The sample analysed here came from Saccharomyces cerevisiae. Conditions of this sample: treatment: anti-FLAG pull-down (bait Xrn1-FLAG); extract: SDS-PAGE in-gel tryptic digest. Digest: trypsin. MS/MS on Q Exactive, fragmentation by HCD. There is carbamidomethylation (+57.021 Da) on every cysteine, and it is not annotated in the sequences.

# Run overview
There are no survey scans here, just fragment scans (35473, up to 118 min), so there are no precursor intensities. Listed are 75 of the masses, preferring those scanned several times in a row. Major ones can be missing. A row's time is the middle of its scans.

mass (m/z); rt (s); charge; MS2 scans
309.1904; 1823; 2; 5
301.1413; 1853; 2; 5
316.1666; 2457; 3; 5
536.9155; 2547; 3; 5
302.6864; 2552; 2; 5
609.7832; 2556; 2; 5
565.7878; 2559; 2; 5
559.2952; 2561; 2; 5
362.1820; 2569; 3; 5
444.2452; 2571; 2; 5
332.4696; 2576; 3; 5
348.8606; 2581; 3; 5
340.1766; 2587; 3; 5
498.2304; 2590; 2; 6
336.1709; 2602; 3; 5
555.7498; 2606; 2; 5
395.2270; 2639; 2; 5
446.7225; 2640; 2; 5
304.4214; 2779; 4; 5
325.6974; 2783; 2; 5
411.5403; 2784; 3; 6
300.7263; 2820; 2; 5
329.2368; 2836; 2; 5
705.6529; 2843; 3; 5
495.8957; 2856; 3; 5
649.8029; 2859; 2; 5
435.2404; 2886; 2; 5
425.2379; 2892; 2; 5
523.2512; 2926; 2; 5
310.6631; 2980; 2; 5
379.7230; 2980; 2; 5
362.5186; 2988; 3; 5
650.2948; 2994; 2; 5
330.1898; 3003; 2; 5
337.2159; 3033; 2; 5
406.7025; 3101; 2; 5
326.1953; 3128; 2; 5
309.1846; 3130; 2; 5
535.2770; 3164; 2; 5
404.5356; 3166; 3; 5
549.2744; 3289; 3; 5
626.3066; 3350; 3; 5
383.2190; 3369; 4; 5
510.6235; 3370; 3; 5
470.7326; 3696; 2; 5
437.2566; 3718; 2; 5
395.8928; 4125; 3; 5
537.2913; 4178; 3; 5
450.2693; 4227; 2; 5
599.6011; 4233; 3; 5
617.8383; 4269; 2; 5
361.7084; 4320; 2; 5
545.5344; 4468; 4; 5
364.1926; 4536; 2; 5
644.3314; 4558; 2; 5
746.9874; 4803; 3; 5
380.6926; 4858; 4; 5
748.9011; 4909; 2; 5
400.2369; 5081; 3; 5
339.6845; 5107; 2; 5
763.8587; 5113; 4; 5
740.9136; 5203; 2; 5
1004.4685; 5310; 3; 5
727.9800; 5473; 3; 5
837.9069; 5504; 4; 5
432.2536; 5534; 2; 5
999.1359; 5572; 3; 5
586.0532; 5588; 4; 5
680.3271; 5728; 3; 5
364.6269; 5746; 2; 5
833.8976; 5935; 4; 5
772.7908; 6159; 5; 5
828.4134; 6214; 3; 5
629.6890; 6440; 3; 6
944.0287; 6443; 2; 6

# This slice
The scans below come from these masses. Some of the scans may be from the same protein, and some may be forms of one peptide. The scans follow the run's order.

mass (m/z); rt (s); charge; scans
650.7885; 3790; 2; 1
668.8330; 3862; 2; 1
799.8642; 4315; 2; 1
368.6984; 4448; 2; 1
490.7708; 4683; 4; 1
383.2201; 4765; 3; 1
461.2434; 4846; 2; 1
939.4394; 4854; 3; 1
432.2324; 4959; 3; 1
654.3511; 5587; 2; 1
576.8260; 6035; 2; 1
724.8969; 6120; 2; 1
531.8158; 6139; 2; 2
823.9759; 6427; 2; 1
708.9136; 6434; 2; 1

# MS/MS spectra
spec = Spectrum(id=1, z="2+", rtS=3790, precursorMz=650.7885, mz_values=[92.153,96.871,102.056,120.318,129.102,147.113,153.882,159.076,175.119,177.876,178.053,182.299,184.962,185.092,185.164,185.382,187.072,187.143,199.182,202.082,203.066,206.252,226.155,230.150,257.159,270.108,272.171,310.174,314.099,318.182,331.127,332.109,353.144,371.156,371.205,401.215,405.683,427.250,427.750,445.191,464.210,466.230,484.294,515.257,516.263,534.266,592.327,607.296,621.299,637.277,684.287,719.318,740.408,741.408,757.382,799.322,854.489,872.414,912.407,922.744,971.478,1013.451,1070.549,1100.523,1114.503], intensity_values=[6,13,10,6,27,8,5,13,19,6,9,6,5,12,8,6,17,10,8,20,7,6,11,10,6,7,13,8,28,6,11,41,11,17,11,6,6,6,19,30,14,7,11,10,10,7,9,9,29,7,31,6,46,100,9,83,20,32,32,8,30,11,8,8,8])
Peptide matches: no peptide assigned

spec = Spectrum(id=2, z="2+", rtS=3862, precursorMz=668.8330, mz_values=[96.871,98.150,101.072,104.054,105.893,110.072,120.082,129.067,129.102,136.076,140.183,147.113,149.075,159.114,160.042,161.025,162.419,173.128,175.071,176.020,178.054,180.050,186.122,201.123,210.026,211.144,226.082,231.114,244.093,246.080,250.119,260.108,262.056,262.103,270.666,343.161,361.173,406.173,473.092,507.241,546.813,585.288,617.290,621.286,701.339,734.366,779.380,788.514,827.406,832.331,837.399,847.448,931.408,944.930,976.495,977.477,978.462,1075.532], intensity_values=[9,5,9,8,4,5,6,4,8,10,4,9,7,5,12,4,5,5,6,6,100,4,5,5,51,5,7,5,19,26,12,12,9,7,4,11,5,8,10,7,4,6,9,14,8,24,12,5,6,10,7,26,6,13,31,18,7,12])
Peptide matches: {"SSSVEIINGSESK": "99%"}
Source protein: Nuclear protein STH1/NPS1 (STH1, P32597)
Fragment ions:
| m/z | ion |
|---|---|
| 147.113 | y1 |
| 507.241 | y5 |
| 621.286 | y6 |
| 734.366 | y7 |
| 847.448 | y8 |
| 976.495 | y9 |
| 175.071 | b2 |
| 262.103 | b3 |
| 361.173 | b4 |
| 129.102 | y1-H2O |
| 244.093 | b3-H2O |
| 343.161 | b4-H2O |
| 585.288 | b6-H2O |

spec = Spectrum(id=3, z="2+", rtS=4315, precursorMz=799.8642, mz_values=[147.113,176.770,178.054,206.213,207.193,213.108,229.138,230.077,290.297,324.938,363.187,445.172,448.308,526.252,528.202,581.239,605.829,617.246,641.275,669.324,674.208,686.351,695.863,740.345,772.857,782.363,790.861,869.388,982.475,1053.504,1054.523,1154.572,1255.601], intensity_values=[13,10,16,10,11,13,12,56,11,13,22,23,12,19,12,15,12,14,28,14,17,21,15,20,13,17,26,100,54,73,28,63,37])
Peptide matches: {"NDNTTAIEVDYSEK": "99%"}
Source protein: Nuclear protein STH1/NPS1 (STH1, P32597)
Fragment ions:
| m/z | ion |
|---|---|
| 147.113 | y1 |
| 363.187 | y3 |
| 526.252 | y4 |
| 641.275 | y5 |
| 740.345 | y6 |
| 869.388 | y7 |
| 982.475 | y8 |
| 1053.504 | y9 |
| 1154.572 | y10 |
| 1255.601 | y11 |
| 230.077 | b2 |
| 445.172 | b4 |
| 617.246 | b6 |
| 528.202 | b5-H2O |
| 790.861 | precursor-H2O^2+ |

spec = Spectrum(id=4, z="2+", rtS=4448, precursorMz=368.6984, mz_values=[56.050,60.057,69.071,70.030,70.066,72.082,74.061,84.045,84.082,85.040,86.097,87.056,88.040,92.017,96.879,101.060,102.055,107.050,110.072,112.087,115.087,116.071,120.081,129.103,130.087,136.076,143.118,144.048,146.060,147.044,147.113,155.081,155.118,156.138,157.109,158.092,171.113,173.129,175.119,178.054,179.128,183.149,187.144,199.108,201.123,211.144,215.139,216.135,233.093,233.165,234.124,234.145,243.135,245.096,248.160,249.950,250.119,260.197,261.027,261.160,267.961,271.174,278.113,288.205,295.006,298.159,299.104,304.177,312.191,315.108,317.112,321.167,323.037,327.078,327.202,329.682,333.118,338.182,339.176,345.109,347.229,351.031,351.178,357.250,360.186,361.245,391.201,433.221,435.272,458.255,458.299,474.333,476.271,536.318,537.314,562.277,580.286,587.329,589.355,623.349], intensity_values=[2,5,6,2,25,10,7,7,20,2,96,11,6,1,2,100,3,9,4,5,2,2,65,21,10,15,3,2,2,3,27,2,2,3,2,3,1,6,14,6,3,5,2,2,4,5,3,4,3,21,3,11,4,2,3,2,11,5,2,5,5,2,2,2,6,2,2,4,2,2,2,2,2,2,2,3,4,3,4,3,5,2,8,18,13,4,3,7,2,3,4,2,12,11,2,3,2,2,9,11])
Peptide matches: no confident match

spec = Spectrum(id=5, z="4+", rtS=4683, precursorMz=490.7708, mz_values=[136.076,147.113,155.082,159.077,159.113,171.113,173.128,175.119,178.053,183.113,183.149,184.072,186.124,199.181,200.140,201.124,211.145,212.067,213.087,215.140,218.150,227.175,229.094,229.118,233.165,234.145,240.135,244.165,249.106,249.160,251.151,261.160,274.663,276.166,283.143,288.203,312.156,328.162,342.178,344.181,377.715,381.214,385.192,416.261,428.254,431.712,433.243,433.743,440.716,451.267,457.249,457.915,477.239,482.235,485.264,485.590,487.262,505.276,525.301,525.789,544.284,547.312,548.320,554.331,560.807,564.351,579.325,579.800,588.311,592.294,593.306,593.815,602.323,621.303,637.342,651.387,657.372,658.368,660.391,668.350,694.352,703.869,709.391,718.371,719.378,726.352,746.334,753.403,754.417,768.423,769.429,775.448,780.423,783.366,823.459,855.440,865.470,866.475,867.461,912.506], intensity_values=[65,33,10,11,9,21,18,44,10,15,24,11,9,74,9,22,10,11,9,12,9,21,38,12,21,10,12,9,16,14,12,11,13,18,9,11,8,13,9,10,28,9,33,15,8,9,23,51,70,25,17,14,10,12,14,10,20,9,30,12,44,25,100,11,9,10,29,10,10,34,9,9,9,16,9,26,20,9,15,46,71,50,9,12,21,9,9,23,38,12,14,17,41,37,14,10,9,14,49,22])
Peptide matches: {"LINNVASQAHHNIPYLR": "99%"}
Source protein: Nuclear protein STH1/NPS1 (STH1, P32597)
Fragment ions:
| m/z | ion |
|---|---|
| 175.119 | y1 |
| 288.203 | y2 |
| 451.267 | y3 |
| 548.320 | y4 |
| 274.663 | y4^2+ |
| 775.448 | y6 |
| 912.506 | y7 |
| 560.807 | y9^2+ |
| 668.350 | y11^2+ |
| 703.869 | y12^2+ |
| 753.403 | y13^2+ |
| 227.175 | b2 |
| 554.331 | b5 |
| 593.306 | b11^2+ |
| 199.181 | a2 |
| 328.162 | internal-NNV |
| 342.178 | internal-INN |
| 136.076 | imm. Y |

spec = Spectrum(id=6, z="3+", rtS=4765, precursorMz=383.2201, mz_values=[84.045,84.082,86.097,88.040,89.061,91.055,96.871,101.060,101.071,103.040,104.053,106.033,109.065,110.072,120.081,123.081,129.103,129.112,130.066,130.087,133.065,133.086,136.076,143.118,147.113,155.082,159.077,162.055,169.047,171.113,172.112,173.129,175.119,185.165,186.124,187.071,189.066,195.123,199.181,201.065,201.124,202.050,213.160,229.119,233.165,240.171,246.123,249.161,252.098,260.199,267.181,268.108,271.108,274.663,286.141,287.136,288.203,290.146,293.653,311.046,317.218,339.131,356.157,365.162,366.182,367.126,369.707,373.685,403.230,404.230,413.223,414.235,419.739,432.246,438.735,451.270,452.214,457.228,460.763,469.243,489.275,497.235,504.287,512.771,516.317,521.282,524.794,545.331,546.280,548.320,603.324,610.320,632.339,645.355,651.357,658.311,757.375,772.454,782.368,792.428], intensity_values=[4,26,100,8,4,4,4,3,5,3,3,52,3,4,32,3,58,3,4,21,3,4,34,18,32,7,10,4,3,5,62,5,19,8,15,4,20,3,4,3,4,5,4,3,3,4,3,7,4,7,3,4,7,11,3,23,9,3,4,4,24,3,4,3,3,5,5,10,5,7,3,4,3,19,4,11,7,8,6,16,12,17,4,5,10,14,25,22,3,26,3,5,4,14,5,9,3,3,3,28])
Peptide matches: {"VAGKFELLDR": "99%"}
Source protein: Nuclear protein STH1/NPS1 (STH1, P32597) (or a close relative)
Fragment ions:
| m/z | ion |
|---|---|
| 175.119 | y1 |
| 290.146 | y2 |
| 403.230 | y3 |
| 516.317 | y4 |
| 645.355 | y5 |
| 792.428 | y6 |
| 460.763 | y7^2+ |
| 489.275 | y8^2+ |
| 524.794 | y9^2+ |
| 171.113 | b2 |
| 632.339 | b6 |
| 143.118 | a2 |
| 404.230 | internal-AGKF |
| 84.045 | imm. E-H2O |
| 84.082 | imm. K-NH3 |
| 86.097 | imm. L/I |
| 88.040 | imm. D |
| 120.081 | imm. F |
| 129.112 | imm. R |

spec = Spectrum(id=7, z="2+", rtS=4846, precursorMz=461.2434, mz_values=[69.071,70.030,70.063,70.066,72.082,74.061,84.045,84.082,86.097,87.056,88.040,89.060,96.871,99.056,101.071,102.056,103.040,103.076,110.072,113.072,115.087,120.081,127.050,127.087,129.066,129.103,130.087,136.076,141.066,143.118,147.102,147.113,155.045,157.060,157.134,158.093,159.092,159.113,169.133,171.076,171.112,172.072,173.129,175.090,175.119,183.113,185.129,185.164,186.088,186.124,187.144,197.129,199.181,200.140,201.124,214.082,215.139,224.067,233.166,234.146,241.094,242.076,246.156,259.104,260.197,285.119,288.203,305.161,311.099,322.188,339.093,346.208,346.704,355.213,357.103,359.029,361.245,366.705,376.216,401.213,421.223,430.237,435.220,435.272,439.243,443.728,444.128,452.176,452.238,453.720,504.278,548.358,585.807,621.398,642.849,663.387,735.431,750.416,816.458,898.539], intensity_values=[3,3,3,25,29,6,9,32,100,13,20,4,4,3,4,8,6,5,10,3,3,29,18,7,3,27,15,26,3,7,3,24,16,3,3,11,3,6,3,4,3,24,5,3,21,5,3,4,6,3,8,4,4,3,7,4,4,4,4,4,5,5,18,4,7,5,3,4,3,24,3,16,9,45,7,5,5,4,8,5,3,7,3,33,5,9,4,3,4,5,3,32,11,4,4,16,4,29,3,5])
Peptide matches: {"GNSDLLFR": "99%"}
Source protein: Nuclear protein STH1/NPS1 (STH1, P32597)
Fragment ions:
| m/z | ion |
|---|---|
| 175.119 | y1 |
| 322.188 | y2 |
| 435.272 | y3 |
| 548.358 | y4 |
| 663.387 | y5 |
| 750.416 | y6 |
| 172.072 | b2 |
| 259.104 | b3 |
| 158.093 | y1-NH3 |
| 305.161 | y2-NH3 |
| 366.705 | y6-H2O^2+ |
| 155.045 | b2-NH3 |
| 241.094 | b3-H2O |
| 242.076 | b3-NH3 |
| 357.103 | b4-NH3 |
| 452.238 | precursor-H2O^2+ |
| 86.097 | imm. L/I |
| 87.056 | imm. N |
| 88.040 | imm. D |
| 120.081 | imm. F |

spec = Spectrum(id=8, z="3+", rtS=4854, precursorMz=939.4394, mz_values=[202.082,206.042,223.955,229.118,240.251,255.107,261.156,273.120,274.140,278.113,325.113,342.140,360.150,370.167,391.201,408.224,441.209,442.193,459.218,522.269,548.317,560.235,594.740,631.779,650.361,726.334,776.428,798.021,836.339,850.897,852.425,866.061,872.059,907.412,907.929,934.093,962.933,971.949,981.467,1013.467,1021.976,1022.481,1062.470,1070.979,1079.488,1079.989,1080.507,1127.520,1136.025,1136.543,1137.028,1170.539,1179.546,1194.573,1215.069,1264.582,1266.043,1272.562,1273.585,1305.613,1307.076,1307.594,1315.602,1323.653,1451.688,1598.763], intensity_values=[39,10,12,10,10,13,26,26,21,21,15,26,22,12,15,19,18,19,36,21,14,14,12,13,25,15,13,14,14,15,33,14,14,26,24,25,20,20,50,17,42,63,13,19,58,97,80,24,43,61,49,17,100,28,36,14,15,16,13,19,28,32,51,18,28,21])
Peptide matches: {"SVSNASLDTQNTFEQNVESDKNFNK": "99%"}
Source protein: mRNA-binding protein PUF3 (PUF3, Q07807)
Fragment ions:
| m/z | ion |
|---|---|
| 261.156 | y2 |
| 408.224 | y3 |
| 522.269 | y4 |
| 650.361 | y5 |
| 852.425 | y7 |
| 981.467 | y8 |
| 1194.573 | y10 |
| 1451.688 | y12 |
| 726.334 | y12^2+ |
| 1598.763 | y13 |
| 907.412 | y15^2+ |
| 1021.976 | y17^2+ |
| 1079.488 | y18^2+ |
| 1136.025 | y19^2+ |
| 1179.546 | y20^2+ |
| 1215.069 | y21^2+ |
| 1315.602 | y23^2+ |
| 274.140 | b3 |
| 459.218 | b5 |
| 391.201 | y3-NH3 |
| 1305.613 | y11-NH3 |
| 962.933 | y16-NH3^2+ |
| 1013.467 | y17-NH3^2+ |
| 1070.979 | y18-NH3^2+ |
| 1127.520 | y19-NH3^2+ |
| 1170.539 | y20-H2O^2+ |
| 1307.076 | y23-NH3^2+ |
| 370.167 | b4-H2O |
| 441.209 | b5-H2O |
| 442.193 | b5-NH3 |
| 202.082 | internal-SN |
| 229.118 | internal-LD |
| 255.107 | internal-SNA-H2O |
| 273.120 | internal-SNA |
| 360.150 | internal-SNAS |
| 1022.481 | y17^2+ isotope |
| 1079.989 | y18^2+ isotope |

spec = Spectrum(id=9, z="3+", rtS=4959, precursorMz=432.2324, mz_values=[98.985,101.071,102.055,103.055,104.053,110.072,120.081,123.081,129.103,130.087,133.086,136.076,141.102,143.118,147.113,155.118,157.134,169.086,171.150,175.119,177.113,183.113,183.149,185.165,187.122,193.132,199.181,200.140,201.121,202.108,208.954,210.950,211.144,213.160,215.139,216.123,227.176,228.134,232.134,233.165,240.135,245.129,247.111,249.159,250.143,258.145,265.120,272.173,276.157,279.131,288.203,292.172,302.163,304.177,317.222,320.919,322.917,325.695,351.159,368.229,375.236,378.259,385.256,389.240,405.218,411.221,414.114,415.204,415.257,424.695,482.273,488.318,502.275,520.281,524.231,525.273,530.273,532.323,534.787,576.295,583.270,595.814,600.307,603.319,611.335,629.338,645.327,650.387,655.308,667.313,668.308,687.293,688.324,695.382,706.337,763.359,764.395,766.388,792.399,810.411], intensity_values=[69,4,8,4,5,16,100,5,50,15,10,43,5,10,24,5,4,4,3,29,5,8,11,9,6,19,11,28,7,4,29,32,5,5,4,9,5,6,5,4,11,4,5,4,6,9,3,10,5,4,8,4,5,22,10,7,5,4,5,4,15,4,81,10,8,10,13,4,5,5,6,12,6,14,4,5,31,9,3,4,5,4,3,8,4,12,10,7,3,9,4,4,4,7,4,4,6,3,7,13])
Peptide matches: {"NIEKDYFPLR": "99%"}
Source protein: Phosphatidylinositol 4-kinase STT4 (STT4, P37297)
Fragment ions:
| m/z | ion |
|---|---|
| 175.119 | y1 |
| 288.203 | y2 |
| 385.256 | y3 |
| 193.132 | y3^2+ |
| 532.323 | y4 |
| 695.382 | y5 |
| 810.411 | y6 |
| 228.134 | b2 |
| 600.307 | b5 |
| 763.359 | b6 |
| 368.229 | y3-NH3 |
| 792.399 | y6-H2O |
| 525.273 | y8-H2O^2+ |
| 583.270 | b5-NH3 |
| 200.140 | a2 |
| 102.055 | imm. E |
| 120.081 | imm. F |
| 136.076 | imm. Y |
Probably co-isolated: RFPEVM(+15.99)MLEK, charge 3, m/z 432.55; its peaks: y1 147.113, y2 276.157, b2 304.177, y3 389.240, y4 520.281, b4 530.273, b5 629.338, y5 667.313, y6 766.388

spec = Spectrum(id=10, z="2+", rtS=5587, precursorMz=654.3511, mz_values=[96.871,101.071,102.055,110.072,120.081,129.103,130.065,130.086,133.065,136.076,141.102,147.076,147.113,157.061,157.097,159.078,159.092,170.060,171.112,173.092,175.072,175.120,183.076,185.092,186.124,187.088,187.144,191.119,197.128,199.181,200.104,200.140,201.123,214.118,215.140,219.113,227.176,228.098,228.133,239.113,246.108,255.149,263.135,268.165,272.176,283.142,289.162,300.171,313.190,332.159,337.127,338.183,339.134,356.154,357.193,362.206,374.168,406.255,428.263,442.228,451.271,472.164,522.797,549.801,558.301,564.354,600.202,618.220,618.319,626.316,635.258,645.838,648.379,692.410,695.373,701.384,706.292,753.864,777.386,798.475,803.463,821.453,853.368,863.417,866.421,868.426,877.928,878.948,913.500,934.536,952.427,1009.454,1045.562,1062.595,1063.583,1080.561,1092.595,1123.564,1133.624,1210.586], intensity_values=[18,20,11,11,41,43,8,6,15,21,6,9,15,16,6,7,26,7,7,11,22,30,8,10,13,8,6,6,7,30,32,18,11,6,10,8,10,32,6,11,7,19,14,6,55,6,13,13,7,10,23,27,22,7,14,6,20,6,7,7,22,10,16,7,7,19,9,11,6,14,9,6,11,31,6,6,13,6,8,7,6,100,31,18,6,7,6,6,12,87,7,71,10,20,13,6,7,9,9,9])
Peptide matches: {"SSAQLEQLLYR": "99%"}
Source protein: Nuclear protein STH1/NPS1 (STH1, P32597)
Fragment ions:
| m/z | ion |
|---|---|
| 175.120 | y1 |
| 338.183 | y2 |
| 451.271 | y3 |
| 564.354 | y4 |
| 692.410 | y5 |
| 821.453 | y6 |
| 934.536 | y7 |
| 1062.595 | y8 |
| 1133.624 | y9 |
| 175.072 | b2 |
| 246.108 | b3 |
| 374.168 | b4 |
| 1045.562 | y8-NH3 |
| 522.797 | y8-H2O^2+ |
| 157.061 | b2-H2O |
| 228.098 | b3-H2O |
| 356.154 | b4-H2O |
| 147.076 | a2 |
| 645.838 | precursor-NH3^2+ |
| 313.190 | internal-AQL |
| 442.228 | internal-AQLE |
| 101.071 | imm. Q |
| 102.055 | imm. E |
| 136.076 | imm. Y |

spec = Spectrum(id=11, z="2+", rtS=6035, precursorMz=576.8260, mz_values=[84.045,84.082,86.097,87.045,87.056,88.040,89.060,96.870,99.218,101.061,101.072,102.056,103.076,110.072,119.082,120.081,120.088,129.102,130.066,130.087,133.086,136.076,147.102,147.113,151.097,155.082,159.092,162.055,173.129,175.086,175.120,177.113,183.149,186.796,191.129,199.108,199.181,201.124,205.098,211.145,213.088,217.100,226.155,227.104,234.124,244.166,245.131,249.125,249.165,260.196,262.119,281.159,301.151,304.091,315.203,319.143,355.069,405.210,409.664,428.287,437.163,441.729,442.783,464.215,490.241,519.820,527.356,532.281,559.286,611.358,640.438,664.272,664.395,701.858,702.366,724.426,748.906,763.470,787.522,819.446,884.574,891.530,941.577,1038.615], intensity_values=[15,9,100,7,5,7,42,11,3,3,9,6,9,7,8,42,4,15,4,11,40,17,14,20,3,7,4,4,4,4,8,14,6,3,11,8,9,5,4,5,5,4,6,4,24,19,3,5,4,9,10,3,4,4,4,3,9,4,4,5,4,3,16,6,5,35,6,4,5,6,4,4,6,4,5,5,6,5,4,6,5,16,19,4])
Peptide matches: {"NFGAVLQYIK": "99%"}
Source protein: ATPase expression protein 3 (AEP3, Q12089)
Fragment ions:
| m/z | ion |
|---|---|
| 147.113 | y1 |
| 260.196 | y2 |
| 664.395 | y5 |
| 763.470 | y6 |
| 891.530 | y8 |
| 1038.615 | y9 |
| 262.119 | b2 |
| 319.143 | b3 |
| 129.102 | y1-H2O |
| 130.087 | y1-NH3 |
| 87.056 | a1 |
| 234.124 | a2 |
| 405.210 | internal-LQY |
| 84.045 | imm. Q-NH3 |
| 84.082 | imm. K-NH3 |
| 86.097 | imm. L/I |
| 101.072 | imm. Q |
| 120.081 | imm. F |
| 136.076 | imm. Y |
Probably co-isolated: IPGPFLVIAPK, charge 2, m/z 576.36; its peaks: b2 211.145, y2 244.166, y3 315.203, y4 428.287, y5 527.356, y6 640.438, y9 941.577

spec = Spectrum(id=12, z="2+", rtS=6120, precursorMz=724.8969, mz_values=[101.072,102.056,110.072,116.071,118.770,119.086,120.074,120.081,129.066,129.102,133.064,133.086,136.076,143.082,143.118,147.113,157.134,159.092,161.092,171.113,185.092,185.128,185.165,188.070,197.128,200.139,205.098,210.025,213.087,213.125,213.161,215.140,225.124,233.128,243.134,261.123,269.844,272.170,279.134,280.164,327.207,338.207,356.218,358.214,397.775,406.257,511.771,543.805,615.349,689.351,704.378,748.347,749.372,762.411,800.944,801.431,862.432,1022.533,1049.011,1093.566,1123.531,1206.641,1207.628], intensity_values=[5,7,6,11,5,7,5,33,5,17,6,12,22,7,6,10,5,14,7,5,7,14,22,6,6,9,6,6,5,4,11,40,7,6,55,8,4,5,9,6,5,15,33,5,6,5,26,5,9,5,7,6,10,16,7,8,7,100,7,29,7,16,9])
Peptide matches: {"EIIAPYFLETPR": "99%"}
Source protein: Phosphatidylinositol 4-kinase STT4 (STT4, P37297)
Fragment ions:
| m/z | ion |
|---|---|
| 272.170 | y2 |
| 615.349 | y5 |
| 762.411 | y6 |
| 1022.533 | y8 |
| 511.771 | y8^2+ |
| 1093.566 | y9 |
| 1206.641 | y10 |
| 243.134 | b2 |
| 356.218 | b3 |
| 225.124 | b2-H2O |
| 338.207 | b3-H2O |
| 102.056 | a1 |
| 215.140 | a2 |
| 157.134 | internal-IA-CO |
| 185.128 | internal-IA |
| 233.128 | internal-PY-CO |
| 261.123 | internal-PY |
| 120.081 | imm. F |
| 136.076 | imm. Y |

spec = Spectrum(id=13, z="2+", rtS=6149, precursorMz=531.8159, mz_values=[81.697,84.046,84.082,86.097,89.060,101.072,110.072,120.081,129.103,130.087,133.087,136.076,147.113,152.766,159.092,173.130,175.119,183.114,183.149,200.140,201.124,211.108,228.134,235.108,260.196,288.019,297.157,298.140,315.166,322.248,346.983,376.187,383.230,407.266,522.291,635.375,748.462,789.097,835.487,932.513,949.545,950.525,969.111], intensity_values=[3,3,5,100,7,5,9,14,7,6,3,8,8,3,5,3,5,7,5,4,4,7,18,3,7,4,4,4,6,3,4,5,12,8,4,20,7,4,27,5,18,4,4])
Peptide matches: {"INSIIDFIK": "99%"}
Source protein: Nuclear protein STH1/NPS1 (STH1, P32597)
Fragment ions:
| m/z | ion |
|---|---|
| 147.113 | y1 |
| 260.196 | y2 |
| 407.266 | y3 |
| 522.291 | y4 |
| 635.375 | y5 |
| 748.462 | y6 |
| 835.487 | y7 |
| 949.545 | y8 |
| 228.134 | b2 |
| 315.166 | b3 |
| 129.103 | y1-H2O |
| 130.087 | y1-NH3 |
| 932.513 | y8-NH3 |
| 211.108 | b2-NH3 |
| 297.157 | b3-H2O |
| 298.140 | b3-NH3 |
| 200.140 | a2 |
| 173.130 | internal-SI-CO |
| 183.114 | internal-SI-H2O |
| 201.124 | internal-SI |
| 376.187 | internal-IDF |
| 84.082 | imm. K-NH3 |
| 86.097 | imm. L/I |
| 120.081 | imm. F |

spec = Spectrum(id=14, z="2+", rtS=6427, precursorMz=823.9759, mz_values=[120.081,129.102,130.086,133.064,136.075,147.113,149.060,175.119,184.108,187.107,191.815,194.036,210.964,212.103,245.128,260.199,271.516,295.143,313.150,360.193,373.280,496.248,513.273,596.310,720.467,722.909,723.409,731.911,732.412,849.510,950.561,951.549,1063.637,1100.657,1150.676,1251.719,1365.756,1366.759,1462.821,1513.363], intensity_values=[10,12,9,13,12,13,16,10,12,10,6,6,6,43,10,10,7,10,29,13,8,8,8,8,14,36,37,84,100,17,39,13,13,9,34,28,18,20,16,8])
Peptide matches: {"LAPNTSLTEFSLLLK": "99%"}
Source protein: Phosphatidylinositol 4-kinase STT4 (STT4, P37297)
Fragment ions:
| m/z | ion |
|---|---|
| 147.113 | y1 |
| 260.199 | y2 |
| 373.280 | y3 |
| 720.467 | y6 |
| 849.510 | y7 |
| 950.561 | y8 |
| 1063.637 | y9 |
| 1150.676 | y10 |
| 1251.719 | y11 |
| 1365.756 | y12 |
| 1462.821 | y13 |
| 731.911 | y13^2+ |
| 129.102 | y1-H2O |
| 130.086 | y1-NH3 |
| 722.909 | y13-H2O^2+ |
| 723.409 | y13-NH3^2+ |
| 184.108 | internal-PN-CO |
| 212.103 | internal-PN |
| 295.143 | internal-PNT-H2O |
| 313.150 | internal-PNT |
| 120.081 | imm. F |
| 732.412 | y13^2+ isotope |
| 1366.759 | y12 isotope |

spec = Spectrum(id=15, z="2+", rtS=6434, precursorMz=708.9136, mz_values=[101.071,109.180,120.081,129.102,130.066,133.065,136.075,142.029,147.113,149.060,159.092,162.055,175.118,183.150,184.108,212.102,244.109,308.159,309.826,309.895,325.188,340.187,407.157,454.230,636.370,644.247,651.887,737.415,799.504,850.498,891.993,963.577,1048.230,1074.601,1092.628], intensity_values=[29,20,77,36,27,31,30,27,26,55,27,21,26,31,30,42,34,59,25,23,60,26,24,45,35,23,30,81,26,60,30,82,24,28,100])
Peptide matches: {"NPIELLTFQLTK": "90%"}
Source protein: Phosphatidylinositol 4-kinase STT4 (STT4, P37297)
Fragment ions:
| m/z | ion |
|---|---|
| 147.113 | y1 |
| 636.370 | y5 |
| 737.415 | y6 |
| 850.498 | y7 |
| 963.577 | y8 |
| 1092.628 | y9 |
| 651.887 | y11^2+ |
| 212.102 | b2 |
| 325.188 | b3 |
| 454.230 | b4 |
| 129.102 | y1-H2O |
| 1074.601 | y9-H2O |
| 308.159 | b3-NH3 |
| 184.108 | a2 |
| 340.187 | internal-PIE |
| 101.071 | imm. Q |
| 120.081 | imm. F |

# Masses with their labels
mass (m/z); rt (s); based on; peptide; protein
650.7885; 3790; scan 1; unknown; -
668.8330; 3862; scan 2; SSSVEIINGSESK; STH1
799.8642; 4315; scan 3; NDNTTAIEVDYSEK; STH1
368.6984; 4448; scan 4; unknown; -
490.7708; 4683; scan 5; LINNVASQAHHNIPYLR; STH1
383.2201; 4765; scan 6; VAGKFELLDR; STH1 (or a close relative)
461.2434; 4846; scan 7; GNSDLLFR; STH1
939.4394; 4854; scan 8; SVSNASLDTQNTFEQNVESDKNFNK; PUF3
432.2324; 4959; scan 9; NIEKDYFPLR; STT4
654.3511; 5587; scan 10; SSAQLEQLLYR; STH1
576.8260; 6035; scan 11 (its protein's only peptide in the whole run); NFGAVLQYIK; AEP3 (rests on one peptide)
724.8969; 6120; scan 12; EIIAPYFLETPR; STT4
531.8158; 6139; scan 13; INSIIDFIK; STH1
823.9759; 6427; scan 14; LAPNTSLTEFSLLLK; STT4
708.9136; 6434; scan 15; NPIELLTFQLTK; STT4

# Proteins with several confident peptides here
- Scans 2, 3, 5, 6, 7, 10 and 13: 7 peptides of Nuclear protein STH1/NPS1 (STH1, P32597). These scans cover residues 51-61, 143-156, 261-277, 327-335, 781-798 and 1186-1198 of its 1359 residues. 1 of the peptides could also come from a close relative.
- Scans 9, 12, 14 and 15: 4 peptides of Phosphatidylinositol 4-kinase STT4 (STT4, P37297). These scans cover residues 90-101, 119-130, 476-485 and 573-587 of its 1900 residues.